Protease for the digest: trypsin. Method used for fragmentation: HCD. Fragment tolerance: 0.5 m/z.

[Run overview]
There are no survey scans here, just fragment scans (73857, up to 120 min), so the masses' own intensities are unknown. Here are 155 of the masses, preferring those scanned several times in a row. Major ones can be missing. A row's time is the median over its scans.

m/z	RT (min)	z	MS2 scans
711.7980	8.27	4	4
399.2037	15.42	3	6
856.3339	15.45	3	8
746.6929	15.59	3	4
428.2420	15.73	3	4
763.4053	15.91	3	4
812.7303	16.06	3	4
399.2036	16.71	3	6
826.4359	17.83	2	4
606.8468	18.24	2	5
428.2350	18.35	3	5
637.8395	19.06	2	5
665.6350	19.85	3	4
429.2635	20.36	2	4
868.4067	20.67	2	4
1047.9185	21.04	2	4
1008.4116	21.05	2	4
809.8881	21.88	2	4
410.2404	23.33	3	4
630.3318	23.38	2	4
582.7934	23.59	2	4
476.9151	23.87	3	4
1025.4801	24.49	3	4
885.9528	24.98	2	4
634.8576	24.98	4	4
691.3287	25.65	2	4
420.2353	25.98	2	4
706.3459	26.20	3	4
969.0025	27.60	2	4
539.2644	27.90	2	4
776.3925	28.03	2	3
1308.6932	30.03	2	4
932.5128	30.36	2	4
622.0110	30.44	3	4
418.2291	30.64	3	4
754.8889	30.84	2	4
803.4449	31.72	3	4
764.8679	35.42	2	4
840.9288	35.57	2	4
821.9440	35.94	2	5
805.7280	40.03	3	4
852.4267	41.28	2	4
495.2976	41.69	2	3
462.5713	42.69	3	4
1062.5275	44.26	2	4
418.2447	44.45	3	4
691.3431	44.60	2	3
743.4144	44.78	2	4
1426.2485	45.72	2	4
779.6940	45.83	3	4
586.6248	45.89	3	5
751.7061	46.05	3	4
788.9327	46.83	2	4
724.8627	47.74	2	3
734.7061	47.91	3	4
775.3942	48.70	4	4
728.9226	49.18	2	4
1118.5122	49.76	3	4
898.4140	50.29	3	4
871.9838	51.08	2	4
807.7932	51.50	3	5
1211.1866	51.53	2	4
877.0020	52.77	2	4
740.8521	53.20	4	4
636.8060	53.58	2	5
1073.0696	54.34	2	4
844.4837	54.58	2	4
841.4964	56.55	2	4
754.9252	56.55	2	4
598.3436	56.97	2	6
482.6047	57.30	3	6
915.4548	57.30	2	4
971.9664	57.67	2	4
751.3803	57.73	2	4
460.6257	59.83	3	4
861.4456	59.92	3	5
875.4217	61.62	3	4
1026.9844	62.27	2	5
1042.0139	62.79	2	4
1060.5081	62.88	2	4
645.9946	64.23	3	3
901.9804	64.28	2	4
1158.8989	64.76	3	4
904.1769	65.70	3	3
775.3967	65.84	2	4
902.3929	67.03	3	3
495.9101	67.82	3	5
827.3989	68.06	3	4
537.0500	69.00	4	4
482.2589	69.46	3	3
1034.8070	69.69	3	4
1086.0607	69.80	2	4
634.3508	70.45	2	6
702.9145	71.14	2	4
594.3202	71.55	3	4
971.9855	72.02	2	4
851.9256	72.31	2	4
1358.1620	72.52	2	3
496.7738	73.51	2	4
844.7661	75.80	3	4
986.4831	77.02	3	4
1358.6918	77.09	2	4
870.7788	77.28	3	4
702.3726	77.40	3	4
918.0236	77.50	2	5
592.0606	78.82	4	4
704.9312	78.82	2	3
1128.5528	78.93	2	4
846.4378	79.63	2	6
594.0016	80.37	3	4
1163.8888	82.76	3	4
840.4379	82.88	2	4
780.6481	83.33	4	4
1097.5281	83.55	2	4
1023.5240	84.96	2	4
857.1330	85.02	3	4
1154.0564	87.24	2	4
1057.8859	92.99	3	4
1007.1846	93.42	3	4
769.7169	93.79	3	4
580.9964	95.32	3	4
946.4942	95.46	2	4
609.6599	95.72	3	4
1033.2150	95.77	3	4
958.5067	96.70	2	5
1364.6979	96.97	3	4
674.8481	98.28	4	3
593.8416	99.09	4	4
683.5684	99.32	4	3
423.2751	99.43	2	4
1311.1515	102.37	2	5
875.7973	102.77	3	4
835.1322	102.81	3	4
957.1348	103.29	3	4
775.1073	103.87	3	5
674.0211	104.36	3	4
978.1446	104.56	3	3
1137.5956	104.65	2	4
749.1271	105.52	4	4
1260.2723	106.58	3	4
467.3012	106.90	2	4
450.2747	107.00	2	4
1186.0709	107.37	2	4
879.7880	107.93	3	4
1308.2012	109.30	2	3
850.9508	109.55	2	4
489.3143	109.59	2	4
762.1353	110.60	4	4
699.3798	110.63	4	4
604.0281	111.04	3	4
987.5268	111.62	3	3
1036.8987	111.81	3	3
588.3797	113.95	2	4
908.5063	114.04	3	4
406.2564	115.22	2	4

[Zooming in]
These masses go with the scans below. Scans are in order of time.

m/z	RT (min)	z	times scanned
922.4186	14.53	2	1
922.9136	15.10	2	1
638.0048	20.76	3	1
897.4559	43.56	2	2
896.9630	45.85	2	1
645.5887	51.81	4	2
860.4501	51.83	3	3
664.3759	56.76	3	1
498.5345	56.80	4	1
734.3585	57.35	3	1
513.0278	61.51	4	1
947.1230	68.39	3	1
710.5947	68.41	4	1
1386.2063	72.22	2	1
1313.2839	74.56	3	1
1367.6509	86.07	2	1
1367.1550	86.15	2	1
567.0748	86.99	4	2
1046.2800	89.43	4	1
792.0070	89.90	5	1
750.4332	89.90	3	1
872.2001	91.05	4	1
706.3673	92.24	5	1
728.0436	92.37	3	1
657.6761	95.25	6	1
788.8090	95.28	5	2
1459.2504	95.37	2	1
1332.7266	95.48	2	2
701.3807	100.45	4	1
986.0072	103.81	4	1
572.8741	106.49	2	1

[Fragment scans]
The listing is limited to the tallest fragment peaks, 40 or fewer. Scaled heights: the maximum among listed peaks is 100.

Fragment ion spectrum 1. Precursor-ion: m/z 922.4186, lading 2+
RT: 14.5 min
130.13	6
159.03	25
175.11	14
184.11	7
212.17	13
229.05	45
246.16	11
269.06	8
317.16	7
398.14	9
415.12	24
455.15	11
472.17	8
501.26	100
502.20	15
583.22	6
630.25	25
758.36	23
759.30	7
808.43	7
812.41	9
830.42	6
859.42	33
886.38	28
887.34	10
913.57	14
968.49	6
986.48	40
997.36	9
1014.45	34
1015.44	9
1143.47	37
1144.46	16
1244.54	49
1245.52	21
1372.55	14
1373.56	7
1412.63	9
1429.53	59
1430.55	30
Peak labels: y5 = 501.26 | y13 = 1429.53 | y11 = 1244.54 | b2 = 229.05 | y10 = 1143.47 | y9 = 1014.45 | y13 M+1 = 1430.55 | y8 = 886.38 | y6 = 630.25 | imm. W = 159.03 | b3 = 415.12 | y7 = 758.36 | y11 M+1 = 1245.52 | y10 M+1 = 1144.46 | y5 M+1 = 502.20 | prec-H2O^2 = 913.57 | y12 = 1372.55 | y1 = 175.11 | b2-NH3 = 212.17 | y2 = 246.16 | b4-NH3 = 455.15 | y8 M+1 = 887.34 | y9-NH3 = 997.36 | y9 M+1 = 1015.44 | b7-H2O = 812.41 | b3-NH3 = 398.14 | y13-NH3 = 1412.63 | b4 = 472.17 | y3 = 317.16 | y14^2 = 808.43 | y7 M+1 = 759.30 | y12 M+1 = 1373.56 | b7 = 830.42 | b5-NH3 = 583.22
Top candidate: NNWGQTEQQQEPSAAR
Probability correct: 99%

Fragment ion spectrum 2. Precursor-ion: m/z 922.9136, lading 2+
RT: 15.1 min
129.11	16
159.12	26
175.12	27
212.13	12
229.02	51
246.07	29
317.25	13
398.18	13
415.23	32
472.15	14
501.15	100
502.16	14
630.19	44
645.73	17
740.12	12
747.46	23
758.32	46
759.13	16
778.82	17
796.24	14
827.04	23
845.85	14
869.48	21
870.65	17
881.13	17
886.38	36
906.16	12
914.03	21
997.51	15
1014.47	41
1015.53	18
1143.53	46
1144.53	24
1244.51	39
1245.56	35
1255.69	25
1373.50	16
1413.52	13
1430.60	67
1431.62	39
Relative to scan 1, this peptide measures about 0.99 Da heavier. The peaks in common include that scan's y3, y5, y6, y7, y8, y9, y10 and y11.
Peak labels: y5 = 501.15 | y13 = 1430.60 | b2 = 229.02 | y10 = 1143.53 | y7 = 758.32 | y6 = 630.19 | y9 = 1014.47 | y13 M+1 = 1431.62 | y11 = 1244.51 | y8 = 886.38 | y11 M+1 = 1245.56 | b3 = 415.23 | y2 = 246.07 | y1 = 175.12 | imm. W = 159.12 | y10 M+1 = 1144.53 | prec-H2O^2 = 914.03 | y9 M+1 = 1015.53 | y12 = 1373.50 | y7 M+1 = 759.13 | y9-NH3 = 997.51 | y5 M+1 = 502.16 | b4 = 472.15 | y3 = 317.25 | b3-NH3 = 398.18 | a12 or y13-NH3 = 1413.52 | b2-NH3 = 212.13
Top candidate: NNWGQ(+0.98)TEQQQEPSAAR
Probability correct: 85%

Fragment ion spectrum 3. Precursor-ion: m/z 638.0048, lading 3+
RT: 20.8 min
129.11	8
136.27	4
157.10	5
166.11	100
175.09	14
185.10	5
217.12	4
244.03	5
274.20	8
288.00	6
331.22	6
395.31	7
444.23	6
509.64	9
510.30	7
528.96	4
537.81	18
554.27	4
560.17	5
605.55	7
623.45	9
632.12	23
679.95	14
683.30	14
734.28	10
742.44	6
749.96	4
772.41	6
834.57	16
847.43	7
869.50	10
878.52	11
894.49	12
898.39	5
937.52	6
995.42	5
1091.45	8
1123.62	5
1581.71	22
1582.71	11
Peak labels: y2^2 = 166.11 | prec-H2O^3 = 632.12 | b16 = 1581.71 | b14^2 = 683.30 | y12^2 = 679.95 | y1 = 175.09 | b10 = 894.49 | b16 M+1 = 1582.71 | b17^2 = 869.50 | b15^2 = 734.28 | y8^2 = 509.64 | y4^2 = 274.20 | y6^2 = 395.31 | y2 = 331.22 | y6-NH3 = 772.41 | b11 = 995.42 | y1-H2O = 157.10 | b12 = 1123.62 | b6 = 554.27
Top candidate: GGIGLRGPGETQLETDRR
Probability correct: 90%

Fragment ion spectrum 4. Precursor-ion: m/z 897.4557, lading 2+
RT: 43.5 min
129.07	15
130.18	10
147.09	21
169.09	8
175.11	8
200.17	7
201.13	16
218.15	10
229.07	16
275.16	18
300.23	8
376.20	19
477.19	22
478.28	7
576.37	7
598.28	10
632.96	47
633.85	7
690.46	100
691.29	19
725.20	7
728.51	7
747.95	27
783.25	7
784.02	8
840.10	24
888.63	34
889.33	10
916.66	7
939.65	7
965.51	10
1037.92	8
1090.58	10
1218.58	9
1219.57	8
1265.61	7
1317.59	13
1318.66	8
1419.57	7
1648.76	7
Peak labels: y13^2 = 690.46 | y12^2 = 632.96 | y14^2 = 747.95 | y16^2 = 840.10 | y5 = 477.19 | y1 = 147.09 | y4 = 376.20 | y3 = 275.16 | b2 = 229.07 | a2 or y2-NH3 = 201.13 | y1-H2O = 129.07 | b12 = 1317.59 | b10 = 1090.58 | b8-NH3 = 889.33 | y2 = 218.15 | b11 = 1218.58 | b11 M+1 = 1219.57 | b12 M+1 = 1318.66 | b3 = 300.23 | y5 M+1 = 478.28 | y2-H2O = 200.17 | y6 = 576.37 | y15^2 = 783.25
Top candidate: DLAN(+0.98)DGYRAIQVTTGAK
Probability correct: 85%

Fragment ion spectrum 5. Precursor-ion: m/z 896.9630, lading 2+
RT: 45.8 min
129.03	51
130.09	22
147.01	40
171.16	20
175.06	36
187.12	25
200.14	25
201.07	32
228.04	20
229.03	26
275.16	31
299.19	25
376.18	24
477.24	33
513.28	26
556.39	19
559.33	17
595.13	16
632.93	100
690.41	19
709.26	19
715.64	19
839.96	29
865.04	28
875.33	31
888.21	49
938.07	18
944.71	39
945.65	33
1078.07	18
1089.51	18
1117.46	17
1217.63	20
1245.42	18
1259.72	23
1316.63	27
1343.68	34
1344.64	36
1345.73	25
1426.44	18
Relative to scan 4, the neutral mass is about 0.99 Da lighter. Recurring here: scan 4's b2, y1, y3, y4, y5, y12^2 and y13^2.
Peak labels: y12^2 = 632.93 | y1-H2O = 129.03 | prec-H2O^2 = 888.21 | y1 = 147.01 | y5 = 477.24 | a2 = 201.07 | y3 = 275.16 | b12 = 1316.63 | b2 = 229.03 | y2-H2O = 200.14 | y4 = 376.18 | b11 = 1217.63 | y13^2 = 690.41 | b13^2 = 709.26 | b10 = 1089.51 | y6-NH3 = 559.33
Top candidate: DLANDGYRAIQVTTGAK
Probability correct: 99%

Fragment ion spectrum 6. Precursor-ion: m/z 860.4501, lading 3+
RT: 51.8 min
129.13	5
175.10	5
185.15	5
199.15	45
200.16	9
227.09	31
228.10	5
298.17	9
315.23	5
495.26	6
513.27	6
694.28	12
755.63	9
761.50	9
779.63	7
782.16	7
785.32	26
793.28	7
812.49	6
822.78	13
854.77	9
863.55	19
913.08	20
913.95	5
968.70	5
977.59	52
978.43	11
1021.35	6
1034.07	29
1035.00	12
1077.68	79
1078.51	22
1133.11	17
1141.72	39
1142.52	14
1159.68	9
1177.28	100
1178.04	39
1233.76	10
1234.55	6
Peak labels: y20^2 = 1177.28 | y18^2 = 1077.68 | y16^2 = 977.59 | a2 = 199.15 | y19^2 = 1141.72 | b2 = 227.09 | y17^2 = 1034.07 | y20^3 = 785.32 | y15^2 = 913.08 | y14^2 = 863.55 | y21^3 = 822.78 | y6 = 694.28 | y21^2 = 1233.76 | b7 or y19-H2O^3 = 755.63 | y19^3 = 761.50 | b3 = 298.17 | y7 = 793.28 | y13^2 = 782.16 | y9 = 1021.35 | b5 = 513.27 | b5-H2O = 495.26 | y16-H2O^2 = 968.70 | y1 = 175.10
Top candidate: ILAQSIEVYQRKEEVVGAEMMR
Probability correct: 99%

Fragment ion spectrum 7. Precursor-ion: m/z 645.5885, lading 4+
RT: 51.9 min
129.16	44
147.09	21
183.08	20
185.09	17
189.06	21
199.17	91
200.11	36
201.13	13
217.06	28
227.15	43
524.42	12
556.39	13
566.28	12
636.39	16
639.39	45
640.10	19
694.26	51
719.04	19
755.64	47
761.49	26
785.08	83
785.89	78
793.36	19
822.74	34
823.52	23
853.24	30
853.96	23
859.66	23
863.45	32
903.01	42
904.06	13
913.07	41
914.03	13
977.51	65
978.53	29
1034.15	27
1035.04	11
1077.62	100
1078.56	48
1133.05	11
The same neutral mass as scan 6, at another charge and at about the same time. Recurring here: scan 6's y14^2, y15^2, y16^2, y17^2, y18^2, y19^3, y20^3 and y21^3.
Peak labels: y18^2 = 1077.62 | a2 = 199.17 | y20^3 = 785.08 | y16^2 = 977.51 | y6 = 694.26 | b7 or y19-H2O^3 = 755.64 | b2 = 227.15 | y15^2 = 913.07 | y21^3 = 822.74 | y14^2 = 863.45 | y17^2 = 1034.15 | y19^3 = 761.49 | y7 = 793.36 | y11^2 = 640.10 | y18^3 = 719.04 | y4 = 566.28 | y19-NH3^2 or y19-H2O^2 = 1133.05
Top candidate: ILAQSIEVYQRKEEVVGAEMMR
Probability correct: 99%

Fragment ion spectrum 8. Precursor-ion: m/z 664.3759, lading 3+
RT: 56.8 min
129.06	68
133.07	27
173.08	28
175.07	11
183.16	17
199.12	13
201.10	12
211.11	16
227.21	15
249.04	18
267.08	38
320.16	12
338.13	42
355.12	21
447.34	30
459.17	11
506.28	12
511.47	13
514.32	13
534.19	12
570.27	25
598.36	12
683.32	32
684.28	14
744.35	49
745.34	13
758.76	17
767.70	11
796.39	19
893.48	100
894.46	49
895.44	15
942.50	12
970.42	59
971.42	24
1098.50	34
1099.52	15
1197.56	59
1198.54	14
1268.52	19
Peak labels: y7 = 893.48 | b8 = 970.42 | b6 = 744.35 | y7 M+1 = 894.46 | b9 = 1098.50 | y5 = 683.32 | y7^2 = 447.34 | y4 = 570.27 | b8 M+1 = 971.42 | y6 = 796.39 | b2 = 227.21 | b9 M+1 = 1099.52 | y5 M+1 = 684.28 | y8^2 = 511.47 | a2 = 199.12 | b6 M+1 = 745.34 | b10^2 = 598.36 | y1 = 175.07
Top candidate: ILRETMPEKPLLFTFR
Probability correct: 99%

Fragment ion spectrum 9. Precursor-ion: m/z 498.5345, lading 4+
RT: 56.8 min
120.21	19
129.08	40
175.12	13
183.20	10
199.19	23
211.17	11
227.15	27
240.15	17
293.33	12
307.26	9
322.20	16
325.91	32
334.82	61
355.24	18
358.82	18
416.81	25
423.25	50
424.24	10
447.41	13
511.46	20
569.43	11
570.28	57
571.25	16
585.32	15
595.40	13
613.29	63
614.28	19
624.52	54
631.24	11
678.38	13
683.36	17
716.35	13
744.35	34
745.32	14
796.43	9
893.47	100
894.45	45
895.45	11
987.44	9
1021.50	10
The same neutral mass as scan 8, at another charge and at about the same time. Recurring here: scan 8's b6, y1, y4, y5, y6, y7, y7^2 and y8^2.
Peak labels: y7 = 893.47 | b5 = 613.29 | y4 = 570.28 | y10^2 = 624.52 | y3 = 423.25 | y7 M+1 = 894.45 | b6 = 744.35 | b2 = 227.15 | y10^3 = 416.81 | a2 = 199.19 | y8^2 = 511.46 | b5 M+1 = 614.28 | a3 = 355.24 | y5 = 683.36 | y2 = 322.20 | y4 M+1 = 571.25 | a5 = 585.32 | b6 M+1 = 745.32 | y1 = 175.12 | b5-H2O = 595.40 | a6 = 716.35 | y7^2 = 447.41 | y8 = 1021.50 | y3 M+1 = 424.24 | y6 = 796.43 | b5^2 = 307.26
Top candidate: ILRETMPEKPLLFTFR
Probability correct: 99%

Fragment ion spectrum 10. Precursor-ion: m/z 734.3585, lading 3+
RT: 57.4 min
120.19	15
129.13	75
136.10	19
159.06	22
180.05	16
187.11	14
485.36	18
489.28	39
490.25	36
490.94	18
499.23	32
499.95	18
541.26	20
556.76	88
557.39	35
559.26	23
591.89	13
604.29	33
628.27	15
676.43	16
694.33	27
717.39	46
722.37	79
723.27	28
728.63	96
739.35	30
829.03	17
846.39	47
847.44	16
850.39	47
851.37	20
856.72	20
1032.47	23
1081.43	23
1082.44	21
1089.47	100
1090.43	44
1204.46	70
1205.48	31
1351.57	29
Peak labels: y9 = 1089.47 | prec-H2O^3 = 728.63 | b9^2 = 556.76 | b6 = 722.37 | a1 = 129.13 | y10 = 1204.46 | y7 = 846.39 | b7 = 850.39 | y6 = 717.39 | y9 M+1 = 1090.43 | y4 = 489.28 | y5 = 604.29 | b8^2 = 499.23 | y10 M+1 = 1205.48 | y11 = 1351.57 | b6 M+1 = 723.27 | a6 = 694.33 | b5 = 559.26 | y8 = 1032.47 | imm. W = 159.06 | b5-H2O = 541.26 | b7 M+1 = 851.37 | imm. Y = 136.10 | y7 M+1 = 847.44 | imm. F = 120.19
Top candidate: RSVESYKFN(+0.98)GWELDINSR
Probability correct: 98%

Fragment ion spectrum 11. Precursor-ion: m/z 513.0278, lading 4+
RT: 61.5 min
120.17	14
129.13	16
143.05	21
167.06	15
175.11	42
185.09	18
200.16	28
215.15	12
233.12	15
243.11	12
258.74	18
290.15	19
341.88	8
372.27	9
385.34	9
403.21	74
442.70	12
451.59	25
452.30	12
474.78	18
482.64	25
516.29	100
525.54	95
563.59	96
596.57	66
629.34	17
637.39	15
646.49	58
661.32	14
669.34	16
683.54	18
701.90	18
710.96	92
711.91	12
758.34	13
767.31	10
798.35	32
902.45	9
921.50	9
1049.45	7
Peak labels: y4 = 516.29 | b9^2 = 525.54 | b12^2 = 710.96 | y3 = 403.21 | b11^2 = 646.49 | y1 = 175.11 | b8^2 = 451.59 | y2 = 290.15 | y4^2 = 258.74 | b12-H2O^2 = 701.90 | y5 = 629.34 | b11-H2O^2 = 637.39 | imm. F = 120.17 | y6 = 758.34 | b8-H2O^2 = 442.70 | b13^2 = 767.31 | b8 = 902.45 | b9 = 1049.45
Top candidate: EASHRHLAFIEEILLDR
Probability correct: 99%

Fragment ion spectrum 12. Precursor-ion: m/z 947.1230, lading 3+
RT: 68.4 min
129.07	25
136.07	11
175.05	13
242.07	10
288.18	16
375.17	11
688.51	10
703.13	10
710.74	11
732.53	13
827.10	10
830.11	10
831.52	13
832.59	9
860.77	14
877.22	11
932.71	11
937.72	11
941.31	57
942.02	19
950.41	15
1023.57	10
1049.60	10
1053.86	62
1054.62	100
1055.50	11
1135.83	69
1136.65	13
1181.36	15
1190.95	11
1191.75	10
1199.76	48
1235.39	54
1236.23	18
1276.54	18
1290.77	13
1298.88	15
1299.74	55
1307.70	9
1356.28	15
Peak labels: prec-H2O^3 = 941.31 | y22^2 = 1276.54 | b2 = 288.18 | b10 = 1181.36 | y8 = 950.41 | b14^2 = 831.52 | y1 = 175.05 | y12^2 or b12^2 = 710.74 | y3 = 375.17 | y16^2 = 937.72 | y14^2 = 830.11 | y9 = 1049.60 | b6-NH3 = 703.13 | y11 = 1307.70
Top candidate: MRFGIDMNTDHTLEEVGKQFDVTR
Probability correct: 90%

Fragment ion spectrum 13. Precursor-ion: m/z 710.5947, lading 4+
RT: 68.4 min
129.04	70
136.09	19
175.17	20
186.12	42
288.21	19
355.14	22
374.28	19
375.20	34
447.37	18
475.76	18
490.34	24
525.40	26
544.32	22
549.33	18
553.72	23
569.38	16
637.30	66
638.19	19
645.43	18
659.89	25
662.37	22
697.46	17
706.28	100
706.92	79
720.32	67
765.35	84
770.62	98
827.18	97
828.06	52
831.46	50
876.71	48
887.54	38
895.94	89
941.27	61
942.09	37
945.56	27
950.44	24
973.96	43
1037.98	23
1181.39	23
The same neutral mass as scan 12, in a different charge state and at about the same time. The peaks in common include scan 12's b2, b10, b14^2, y1, y3 and y8.
Peak labels: prec-H2O^4 = 706.28 | b15^2 = 895.94 | y6 = 765.35 | b6 = 720.32 | y5 = 637.30 | b14^2 = 831.46 | b17^2 = 973.96 | y15^2 = 887.54 | y3 = 375.20 | b16^2 = 945.56 | y9^2 = 525.40 | b11^2 = 659.89 | y8 = 950.44 | y4 = 490.34 | b10 = 1181.39 | y14^3 = 553.72 | b18^2 = 1037.98 | y1 = 175.17 | b2 = 288.21 | y5 M+1 = 638.19 | y8^2 = 475.76 | y7^2 = 447.37
Top candidate: MRFGIDMNTDHTLEEVGKQFDVTR
Probability correct: 99%

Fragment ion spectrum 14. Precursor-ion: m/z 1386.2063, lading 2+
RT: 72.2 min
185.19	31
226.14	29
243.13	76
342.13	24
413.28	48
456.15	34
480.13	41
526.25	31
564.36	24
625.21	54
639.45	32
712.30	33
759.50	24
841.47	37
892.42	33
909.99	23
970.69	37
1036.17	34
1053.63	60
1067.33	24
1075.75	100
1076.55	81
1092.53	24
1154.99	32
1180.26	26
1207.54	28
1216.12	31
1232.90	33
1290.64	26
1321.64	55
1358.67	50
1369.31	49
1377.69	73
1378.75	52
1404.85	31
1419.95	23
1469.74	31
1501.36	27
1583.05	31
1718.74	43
Peak labels: b2 = 243.13 | b10 = 1053.63 | y12 = 1321.64 | b6 = 625.21 | b4 = 413.28 | y15 = 1718.74 | y4 = 480.13 | b7 = 712.30 | y8 = 892.42 | b5 = 526.25 | y22^2 = 1216.12 | b2-NH3 = 226.14 | y11 = 1207.54 | y21^2 = 1180.26 | b24-NH3^2 or b24-H2O^2 = 1290.64 | b3 = 342.13 | y10 = 1092.53
Top candidate: NQVALVSQNVHLFNDTVANNIAYAR
Probability correct: 90%

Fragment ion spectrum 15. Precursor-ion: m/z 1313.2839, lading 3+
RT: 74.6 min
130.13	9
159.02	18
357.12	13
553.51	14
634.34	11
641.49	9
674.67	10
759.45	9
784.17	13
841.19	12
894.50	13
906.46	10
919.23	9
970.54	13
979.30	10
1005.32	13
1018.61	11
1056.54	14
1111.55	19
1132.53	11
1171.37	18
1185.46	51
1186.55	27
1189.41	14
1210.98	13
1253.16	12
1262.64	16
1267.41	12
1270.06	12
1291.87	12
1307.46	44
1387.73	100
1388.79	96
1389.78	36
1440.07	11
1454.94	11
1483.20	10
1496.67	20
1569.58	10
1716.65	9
Peak labels: b11 or y21^2 = 1185.46 | prec-H2O^3 = 1307.46 | y13 = 1496.67 | y20^2 = 1111.55 | y31^3 or b32-H2O^3 = 1171.37 | imm. W = 159.02 | b10 = 1056.54 | y18^2 = 1005.32 | b8 or y15^2 = 841.19 | y5 = 634.34 | y26-H2O^2 = 1483.20 | b14 = 1569.58 | b15 = 1716.65 | y1-NH3 = 130.13
Top candidate: (-17.03)-QVTDGRSNNTEPTWFPDSQNLAFTSDQAGRPQVYK
Probability correct: 90%

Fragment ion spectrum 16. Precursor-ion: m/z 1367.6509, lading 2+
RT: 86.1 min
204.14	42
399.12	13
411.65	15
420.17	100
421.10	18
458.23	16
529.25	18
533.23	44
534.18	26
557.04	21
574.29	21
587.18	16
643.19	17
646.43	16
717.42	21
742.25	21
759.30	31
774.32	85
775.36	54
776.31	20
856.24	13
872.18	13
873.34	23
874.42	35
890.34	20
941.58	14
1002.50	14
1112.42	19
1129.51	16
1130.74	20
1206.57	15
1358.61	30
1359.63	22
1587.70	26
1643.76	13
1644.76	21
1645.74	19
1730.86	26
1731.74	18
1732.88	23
Peak labels: y4 = 420.17 | y8 = 774.32 | y8 M+1 = 775.36 | y5 = 533.23 | y2 = 204.14 | b8 = 759.30 | prec-H2O^2 = 1358.61 | y16 = 1587.70 | b9-NH3 = 873.34 | y14 = 1359.63 | b8-NH3 = 742.25 | y7 = 717.42 | b6 = 574.29 | y17 = 1644.76 | y23^2 or y11 = 1130.74 | b9 = 890.34 | y17 M+1 = 1645.74 | y4 M+1 = 421.10 | y18 = 1731.74 | y6 = 646.43 | b5-NH3 = 458.23 | b12-H2O = 1129.51 | y10 = 1002.50
Top candidate: ATGMNVNAMLSGPMGGDQQ(+0.98)VGALISEGK
Probability correct: 55%
Also possible: ATGMNVNAMLSGPMGGDQ(+0.98)QVGALISEGK (confidence 10%); ATGMNVNAMLSGPMGGDQQVGALISEGK at M+1 (confidence 5%)

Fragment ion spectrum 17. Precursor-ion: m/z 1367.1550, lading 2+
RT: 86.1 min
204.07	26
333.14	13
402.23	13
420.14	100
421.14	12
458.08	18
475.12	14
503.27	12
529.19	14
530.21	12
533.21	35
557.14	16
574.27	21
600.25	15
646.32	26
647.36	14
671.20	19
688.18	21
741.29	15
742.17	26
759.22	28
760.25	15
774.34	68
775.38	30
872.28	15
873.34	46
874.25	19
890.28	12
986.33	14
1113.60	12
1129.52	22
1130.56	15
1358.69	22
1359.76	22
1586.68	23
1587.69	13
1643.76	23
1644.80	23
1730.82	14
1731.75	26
Peak labels: y4 = 420.14 | y8 = 774.34 | y9 = 873.34 | y5 = 533.21 | y8 M+1 = 775.38 | b8 = 759.22 | b8-NH3 = 742.17 | y6 = 646.32 | y2 = 204.07 | y17 = 1643.76 | y17 M+1 = 1644.80 | y16 = 1586.68 | y11 = 1129.52 | b7 = 688.18 | b6 = 574.27 | b7-NH3 = 671.20 | y9 M+1 = 874.25 | b5-NH3 = 458.08 | b6-NH3 = 557.14 | b8-H2O = 741.29 | b8 M+1 = 760.25 | y11 M+1 = 1130.56 | b9-H2O = 872.28 | y6 M+1 = 647.36 | y18 = 1730.82 | b5 = 475.12 | b10-NH3 = 986.33 | y16 M+1 = 1587.69 | y3 = 333.14 | b9 = 890.28 | y4 M+1 = 421.14
Top candidate: ATGMNVNAMLSGPMGGDQQVGALISEGK
Probability correct: 99%

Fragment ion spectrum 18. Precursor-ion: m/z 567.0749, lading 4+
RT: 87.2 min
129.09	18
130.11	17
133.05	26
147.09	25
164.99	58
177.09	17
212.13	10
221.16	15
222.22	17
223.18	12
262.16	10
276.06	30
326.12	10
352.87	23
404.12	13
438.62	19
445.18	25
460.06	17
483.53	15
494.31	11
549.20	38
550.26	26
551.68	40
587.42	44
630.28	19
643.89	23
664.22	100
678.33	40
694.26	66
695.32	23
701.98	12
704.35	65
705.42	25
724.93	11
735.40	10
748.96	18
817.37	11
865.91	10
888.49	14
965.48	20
Peak labels: y18^3 = 664.22 | y6 = 704.35 | b2 = 276.06 | y6 M+1 = 705.42 | y1 = 147.09 | y6^2 = 352.87 | y1-H2O = 129.09 | b12^3 = 460.06 | y8 = 888.49 | y4 = 494.31 | y7 = 817.37 | b13^2 = 724.93
Top candidate: M(+15.99)QPGITLRDLVHAIPLYAIK
Probability correct: 90%

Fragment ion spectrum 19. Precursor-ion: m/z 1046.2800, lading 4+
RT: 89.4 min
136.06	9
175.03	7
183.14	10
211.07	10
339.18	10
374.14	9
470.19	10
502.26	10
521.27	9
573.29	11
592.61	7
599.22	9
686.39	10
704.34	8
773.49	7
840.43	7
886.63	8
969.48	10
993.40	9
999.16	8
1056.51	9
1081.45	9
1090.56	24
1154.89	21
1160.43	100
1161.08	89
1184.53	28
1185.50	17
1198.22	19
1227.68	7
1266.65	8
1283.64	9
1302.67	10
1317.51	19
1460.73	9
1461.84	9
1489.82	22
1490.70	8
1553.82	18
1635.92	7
Peak labels: y31^3 = 1160.43 | y11 = 1184.53 | y29^3 = 1090.56 | y23^2 = 1317.51 | y32^3 = 1198.22 | y11 M+1 = 1185.50 | b6-H2O = 573.29 | y4 = 470.19 | b13-NH3 = 1302.67 | b4-H2O = 339.18 | b7-H2O = 686.39 | y8 = 969.48 | y5 = 599.22 | y12 = 1283.64 | y26^2 = 1460.73 | y27^3 = 993.40 | imm. Y = 136.06 | y9 = 1056.51 | b7 = 704.34 | a9 = 886.63 | y12-NH3 = 1266.65 | y1 = 175.03 | y11^2 = 592.61 | a16 = 1635.92 | y7 = 840.43
Top candidate: VGLSFSLPIYQGGMVNSQVK(+42.05)QAQYNFVGASEQLESAHR
Probability correct: 30%

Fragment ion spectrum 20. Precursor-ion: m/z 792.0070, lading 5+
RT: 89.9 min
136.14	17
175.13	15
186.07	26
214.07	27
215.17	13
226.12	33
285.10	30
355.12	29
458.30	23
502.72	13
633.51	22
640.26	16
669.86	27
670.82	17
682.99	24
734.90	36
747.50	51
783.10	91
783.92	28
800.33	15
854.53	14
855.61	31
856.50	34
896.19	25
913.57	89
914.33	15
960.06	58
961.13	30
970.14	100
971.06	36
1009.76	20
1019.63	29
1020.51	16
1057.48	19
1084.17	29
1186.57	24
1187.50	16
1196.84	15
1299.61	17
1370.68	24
Peak labels: y16^2 = 970.14 | b13^2 = 783.10 | y15^2 = 913.57 | b16^2 = 960.06 | b12^2 = 747.50 | y12^2 = 734.90 | y18^2 = 1084.17 | y17^2 = 1019.63 | b11^2 = 682.99 | y4 = 458.30 | b10^2 = 633.51 | b17^2 = 1009.76 | b18-H2O^2 or b18-NH3^2 = 1057.48 | imm. Y = 136.14 | y20^2 = 1196.84 | y1 = 175.13 | b8^2 = 502.72
Top candidate: LHK(+42.01)AHYVLM(+15.99)NVEAPQEVIDELETTFRFNDAVIR
Probability correct: 40%

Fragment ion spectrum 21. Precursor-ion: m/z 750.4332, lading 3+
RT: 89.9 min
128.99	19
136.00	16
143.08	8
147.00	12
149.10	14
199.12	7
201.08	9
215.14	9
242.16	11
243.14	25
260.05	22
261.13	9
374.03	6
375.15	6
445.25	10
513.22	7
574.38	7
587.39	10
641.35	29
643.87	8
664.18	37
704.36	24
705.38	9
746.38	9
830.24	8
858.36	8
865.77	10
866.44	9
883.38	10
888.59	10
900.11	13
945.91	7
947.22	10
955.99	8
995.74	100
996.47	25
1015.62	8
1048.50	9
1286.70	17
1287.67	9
Against scan 18, this peptide measures about 15.99 Da lighter. Recurring here: scan 18's y1, y6 and y8.
Peak labels: y18^2 or b18^2 = 995.74 | y18^3 or b18^3 = 664.18 | y2-NH3 or b2-NH3 = 243.14 | y6 = 704.36 | y2 or b2 = 260.05 | y1-H2O = 128.99 | imm. Y = 136.00 | y1 = 147.00 | y2-H2O or b2-H2O = 242.16 | y8 = 888.59 | y17^2 = 947.22 | y6 M+1 = 705.38 | y13-NH3^2 or y13-H2O^2 = 746.38 | y9^2 = 513.22
Top candidate: MQPGITLRDLVHAIPLYAIK
Probability correct: 90%

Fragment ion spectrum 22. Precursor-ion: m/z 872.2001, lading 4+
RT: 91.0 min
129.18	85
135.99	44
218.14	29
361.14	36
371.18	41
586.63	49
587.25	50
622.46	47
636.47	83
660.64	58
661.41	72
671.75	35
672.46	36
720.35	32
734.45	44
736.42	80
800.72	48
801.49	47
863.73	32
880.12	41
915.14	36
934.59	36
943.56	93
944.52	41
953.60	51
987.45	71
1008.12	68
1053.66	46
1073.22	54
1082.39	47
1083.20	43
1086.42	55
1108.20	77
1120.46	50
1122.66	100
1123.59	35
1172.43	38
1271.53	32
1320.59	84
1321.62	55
Peak labels: y18^2 = 943.56 | y13 = 1320.59 | b10^2 = 636.47 | b12^2 = 736.42 | y21^2 = 1108.20 | y10 = 987.45 | y19^2 = 1008.12 | y13 M+1 = 1321.62 | y11 = 1086.42 | b16^2 = 953.60 | y6 = 587.25 | b13^2 or b20^3 = 800.72 | y29^3 = 1082.39 | imm. Y = 135.99 | y14^2 = 734.45 | b15^2 = 880.12 | b3-H2O = 371.18 | b9 = 1172.43 | y17^2 = 915.14 | a3 = 361.14 | b11^2 = 671.75 | b10 = 1271.53 | y2 = 218.14
Top candidate: KLFDRYYGEVAEEGTFLFPHVADTLGALQAK
Probability correct: 99%

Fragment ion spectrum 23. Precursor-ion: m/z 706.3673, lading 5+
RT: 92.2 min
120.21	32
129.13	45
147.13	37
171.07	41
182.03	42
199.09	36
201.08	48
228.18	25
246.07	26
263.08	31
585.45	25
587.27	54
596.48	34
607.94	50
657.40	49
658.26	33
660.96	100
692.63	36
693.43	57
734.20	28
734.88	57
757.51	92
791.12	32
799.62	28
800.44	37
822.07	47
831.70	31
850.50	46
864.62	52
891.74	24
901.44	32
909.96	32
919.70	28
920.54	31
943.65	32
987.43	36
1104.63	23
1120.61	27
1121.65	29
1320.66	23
Peak labels: y13^2 = 660.96 | b12^2 = 757.51 | y6 = 587.27 | y16^2 = 864.62 | b9^2 = 607.94 | b10^2 = 657.40 | b13^2 = 822.07 | b14^2 = 850.50 | y1-H2O = 129.13 | y1 = 147.13 | y10 = 987.43 | b15^2 = 901.44 | imm. F = 120.21 | b23^3 = 909.96 | y18^2 = 943.65 | y15^2 = 791.12 | y14^2 = 734.20 | b15-H2O^2 = 891.74 | b18^2 = 1104.63 | y13 = 1320.66
Top candidate: K(+42.05)LFDRYYGEVAEEGTFLFPHVADTLGALQAK
Probability correct: 35%

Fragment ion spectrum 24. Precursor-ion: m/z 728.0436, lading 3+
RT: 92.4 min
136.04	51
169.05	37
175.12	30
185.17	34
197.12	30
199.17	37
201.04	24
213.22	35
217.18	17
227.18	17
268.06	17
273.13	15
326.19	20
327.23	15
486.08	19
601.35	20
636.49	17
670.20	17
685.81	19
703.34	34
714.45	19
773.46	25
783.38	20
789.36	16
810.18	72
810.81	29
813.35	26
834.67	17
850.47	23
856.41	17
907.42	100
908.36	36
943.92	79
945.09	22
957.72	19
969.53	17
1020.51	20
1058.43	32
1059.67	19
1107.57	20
Peak labels: y8 = 907.42 | imm. Y = 136.04 | y8 M+1 = 908.36 | y6 = 703.34 | y1 = 175.12 | y7 = 850.47 | b9 = 783.38 | y9 = 1020.51 | y10 = 1107.57 | b4-H2O = 326.19 | b6 = 486.08 | b8 = 670.20 | b3 = 273.13
Top candidate: ASNAAAIALYESLGFNEATIR
Probability correct: 99%

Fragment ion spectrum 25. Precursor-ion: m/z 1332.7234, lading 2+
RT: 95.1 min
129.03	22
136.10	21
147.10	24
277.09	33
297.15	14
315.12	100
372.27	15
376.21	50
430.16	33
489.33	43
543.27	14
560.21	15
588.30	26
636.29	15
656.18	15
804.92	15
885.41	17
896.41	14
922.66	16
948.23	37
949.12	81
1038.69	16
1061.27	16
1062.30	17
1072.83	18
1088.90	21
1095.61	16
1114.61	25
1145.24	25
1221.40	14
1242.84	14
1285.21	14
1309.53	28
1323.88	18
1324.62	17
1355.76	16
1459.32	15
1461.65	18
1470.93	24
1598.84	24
Peak labels: y3 = 315.12 | b3 = 376.21 | b4 = 489.33 | b2 = 277.09 | y4 = 430.16 | b11 = 1309.53 | b5 = 588.30 | y20^2 = 1145.24 | y10 = 1114.61 | y1 = 147.10 | y14 = 1598.84 | y13 = 1470.93 | y1-H2O = 129.03 | imm. Y = 136.10 | prec-H2O^2 = 1323.88 | prec-NH3^2 = 1324.62 | y8 = 885.41 | y12 = 1355.76 | y5 = 543.27 | y3-H2O = 297.15
Top candidate: LYVLVFTTEKDLQQTTQLLDPAK
Probability correct: 99%

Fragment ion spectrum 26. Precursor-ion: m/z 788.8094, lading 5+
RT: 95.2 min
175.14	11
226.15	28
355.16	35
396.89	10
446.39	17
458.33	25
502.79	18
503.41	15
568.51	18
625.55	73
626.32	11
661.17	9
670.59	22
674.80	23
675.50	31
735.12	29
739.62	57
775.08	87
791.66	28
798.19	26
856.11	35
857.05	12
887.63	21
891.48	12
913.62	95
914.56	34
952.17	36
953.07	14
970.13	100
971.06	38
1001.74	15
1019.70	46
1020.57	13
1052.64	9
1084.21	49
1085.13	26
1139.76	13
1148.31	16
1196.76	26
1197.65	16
Peak labels: y16^2 = 970.13 | y15^2 = 913.62 | b13^2 = 775.08 | b10^2 = 625.55 | b12^2 = 739.62 | y18^2 = 1084.21 | y17^2 = 1019.70 | b16^2 = 952.17 | y14^2 = 856.11 | y12^2 = 735.12 | y13^2 = 791.66 | y20^2 = 1196.76 | y20^3 = 798.19 | y4 = 458.33 | b11^2 = 674.80 | y11^2 = 670.59 | b15^2 = 887.63 | b9^2 = 568.51 | b8^2 = 502.79 | b7^2 = 446.39 | y19^2 = 1148.31 | b17^2 = 1001.74 | b7 = 891.48 | y1 = 175.14 | b6^2 = 396.89
Top candidate: LHK(+42.01)AHYVLMNVEAPQEVIDELETTFRFNDAVIR
Probability correct: 90%

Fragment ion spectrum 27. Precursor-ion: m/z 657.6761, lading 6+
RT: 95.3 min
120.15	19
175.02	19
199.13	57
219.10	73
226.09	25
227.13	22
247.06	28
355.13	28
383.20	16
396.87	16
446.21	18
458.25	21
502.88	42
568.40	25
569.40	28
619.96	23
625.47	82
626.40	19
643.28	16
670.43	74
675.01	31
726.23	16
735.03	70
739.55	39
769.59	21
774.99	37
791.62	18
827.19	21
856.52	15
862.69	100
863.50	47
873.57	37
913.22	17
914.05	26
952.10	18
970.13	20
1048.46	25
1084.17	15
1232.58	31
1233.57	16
Compared with scan 26, this peptide measures about 1.00 Da heavier. The peaks in common include scan 26's y1, y4, y12^2, y13^2, y16^2 and y18^2.
Peak labels: y11^2 or y6-NH3 = 670.43 | y12^2 = 735.03 | y21^2 or b10-H2O = 1232.58 | b4^2 = 247.06 | y10^2 = 619.96 | y4 = 458.25 | y16^2 = 970.13 | imm. F = 120.15 | y1 = 175.02 | y13^2 = 791.62 | y18^2 = 1084.17
Top candidate: LHK(+43.01)AHYVLMNVEAPQEVIDELETTFRFNDAVIR
Probability correct: 75%

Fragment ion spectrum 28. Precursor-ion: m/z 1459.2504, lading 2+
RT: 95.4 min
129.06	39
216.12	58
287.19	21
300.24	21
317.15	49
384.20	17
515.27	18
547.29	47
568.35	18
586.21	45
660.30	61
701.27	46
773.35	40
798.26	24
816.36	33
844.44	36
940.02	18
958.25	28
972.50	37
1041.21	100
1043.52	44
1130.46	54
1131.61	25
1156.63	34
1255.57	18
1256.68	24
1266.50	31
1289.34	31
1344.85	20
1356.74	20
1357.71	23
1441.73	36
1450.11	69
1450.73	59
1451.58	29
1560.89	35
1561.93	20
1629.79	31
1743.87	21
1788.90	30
Peak labels: prec-H2O^2 = 1450.11 | y6 = 660.30 | b12 = 1130.46 | y3 = 317.15 | y5 = 547.29 | b7 = 701.27 | b6 = 586.21 | y10 = 1043.52 | y7 = 773.35 | y1-H2O = 129.06 | y9 = 972.50 | y8 = 844.44 | y11 = 1156.63 | b8 = 816.36 | y16 = 1629.79 | y26^2 = 1266.50 | b10 = 958.25 | b12 M+1 = 1131.61 | b8-H2O = 798.26 | b3 or y3-NH3 = 300.24 | b19-H2O = 1743.87 | y13 = 1356.74 | b5 = 515.27 | b6-H2O = 568.35 | y12 = 1255.57
Top candidate: EVASKAN(+0.98)DAAGDGTTTATVLAQAIITEGLK
Probability correct: 98%

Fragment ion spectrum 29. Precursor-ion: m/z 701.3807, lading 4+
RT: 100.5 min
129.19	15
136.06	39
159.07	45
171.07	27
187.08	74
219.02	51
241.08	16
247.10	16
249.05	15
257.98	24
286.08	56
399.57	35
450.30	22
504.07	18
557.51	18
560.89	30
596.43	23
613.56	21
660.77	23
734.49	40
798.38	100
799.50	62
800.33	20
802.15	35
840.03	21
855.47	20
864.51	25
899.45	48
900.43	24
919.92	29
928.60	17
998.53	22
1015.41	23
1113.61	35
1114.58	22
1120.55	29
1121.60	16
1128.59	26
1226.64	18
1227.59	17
Peak labels: y7 = 798.38 | b2 = 187.08 | y7 M+1 = 799.50 | b3 = 286.08 | y8 = 899.45 | a2 = 159.07 | imm. Y = 136.06 | y21^3 or y14^2 = 802.15 | y10 = 1113.61 | y8 M+1 = 900.43 | y10 M+1 = 1114.58 | y8^2 = 450.30 | y9 = 998.53 | y22^3 = 840.03 | y10^2 = 557.51 | y11 = 1226.64
Top candidate: DAVLGDFRPDLTLYLDVTPEVGLKR
Probability correct: 90%

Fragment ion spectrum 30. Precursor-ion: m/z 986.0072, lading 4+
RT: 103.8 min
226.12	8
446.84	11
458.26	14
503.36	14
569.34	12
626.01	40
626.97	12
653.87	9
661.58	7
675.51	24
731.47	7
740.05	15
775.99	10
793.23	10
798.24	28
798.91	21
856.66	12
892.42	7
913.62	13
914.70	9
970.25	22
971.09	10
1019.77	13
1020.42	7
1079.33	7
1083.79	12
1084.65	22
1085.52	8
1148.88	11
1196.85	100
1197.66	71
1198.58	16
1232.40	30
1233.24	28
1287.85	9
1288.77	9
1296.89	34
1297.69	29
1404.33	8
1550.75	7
Peak labels: y20^2 = 1196.85 | b10^2 = 626.01 | y22^2 = 1296.89 | y21^2 = 1232.40 | y20^3 = 798.24 | b11^2 = 675.51 | y16^2 = 970.25 | b12^2 = 740.05 | b8^2 = 503.36 | y4 = 458.26 | y15^2 = 913.62 | y17^2 = 1019.77 | b7^2 = 446.84 | b6 = 793.23 | y22-H2O^2 = 1287.85 | y11-H2O^2 = 661.58 | b7 = 892.42
Top candidate: LHK(+43.01)AHYVLMNVEAPQEVIDELETTFRFNDAVIR
Probability correct: 30%
Also possible: (+43.01)-LHKAHYVLMNVEAPQEVIDELETTFRFNDAVIR (confidence 5%)
The peaks do not settle the modification site.

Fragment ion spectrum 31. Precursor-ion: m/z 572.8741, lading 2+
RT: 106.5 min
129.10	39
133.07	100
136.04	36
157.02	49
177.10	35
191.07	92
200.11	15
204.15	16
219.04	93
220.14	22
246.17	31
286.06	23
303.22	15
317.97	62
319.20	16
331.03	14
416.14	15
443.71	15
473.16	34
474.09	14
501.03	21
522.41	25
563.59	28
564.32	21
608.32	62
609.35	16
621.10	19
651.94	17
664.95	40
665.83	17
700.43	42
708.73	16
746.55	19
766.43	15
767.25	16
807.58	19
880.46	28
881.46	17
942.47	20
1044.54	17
Peak labels: nothing assigned
Top candidate: none found

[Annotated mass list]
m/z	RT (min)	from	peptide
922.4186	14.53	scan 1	NNWGQTEQQQEPSAAR
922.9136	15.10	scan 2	NNWGQ(+0.98)TEQQQEPSAAR
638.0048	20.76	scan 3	GGIGLRGPGETQLETDRR
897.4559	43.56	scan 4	DLAN(+0.98)DGYRAIQVTTGAK
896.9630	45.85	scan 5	DLANDGYRAIQVTTGAK
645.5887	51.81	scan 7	ILAQSIEVYQRKEEVVGAEMMR
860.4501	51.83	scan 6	ILAQSIEVYQRKEEVVGAEMMR
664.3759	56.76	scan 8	ILRETMPEKPLLFTFR
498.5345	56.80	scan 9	ILRETMPEKPLLFTFR
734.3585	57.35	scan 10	RSVESYKFN(+0.98)GWELDINSR
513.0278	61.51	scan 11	EASHRHLAFIEEILLDR
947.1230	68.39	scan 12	MRFGIDMNTDHTLEEVGKQFDVTR
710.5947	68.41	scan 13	MRFGIDMNTDHTLEEVGKQFDVTR
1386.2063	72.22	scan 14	NQVALVSQNVHLFNDTVANNIAYAR
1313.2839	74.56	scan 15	(-17.03)-QVTDGRSNNTEPTWFPDSQNLAFTSDQAGRPQVYK
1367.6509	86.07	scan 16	ATGMNVNAMLSGPMGGDQQ(+0.98)VGALISEGK (uncertain)
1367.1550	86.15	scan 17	ATGMNVNAMLSGPMGGDQQVGALISEGK
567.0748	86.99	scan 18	M(+15.99)QPGITLRDLVHAIPLYAIK
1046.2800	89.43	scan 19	VGLSFSLPIYQGGMVNSQVK(+42.05)QAQYNFVGASEQLESAHR (only a guess)
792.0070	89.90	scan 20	LHK(+42.01)AHYVLM(+15.99)NVEAPQEVIDELETTFRFNDAVIR (only a guess)
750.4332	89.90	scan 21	MQPGITLRDLVHAIPLYAIK
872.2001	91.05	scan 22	KLFDRYYGEVAEEGTFLFPHVADTLGALQAK
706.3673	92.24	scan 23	K(+42.05)LFDRYYGEVAEEGTFLFPHVADTLGALQAK (only a guess)
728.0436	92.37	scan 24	ASNAAAIALYESLGFNEATIR
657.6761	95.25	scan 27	LHK(+43.01)AHYVLMNVEAPQEVIDELETTFRFNDAVIR (uncertain)
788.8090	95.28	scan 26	LHK(+42.01)AHYVLMNVEAPQEVIDELETTFRFNDAVIR
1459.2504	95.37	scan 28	EVASKAN(+0.98)DAAGDGTTTATVLAQAIITEGLK
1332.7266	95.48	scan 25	LYVLVFTTEKDLQQTTQLLDPAK
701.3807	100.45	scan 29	DAVLGDFRPDLTLYLDVTPEVGLKR
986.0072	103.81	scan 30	LHK(+43.01)AHYVLMNVEAPQEVIDELETTFRFNDAVIR (only a guess)
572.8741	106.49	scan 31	unknown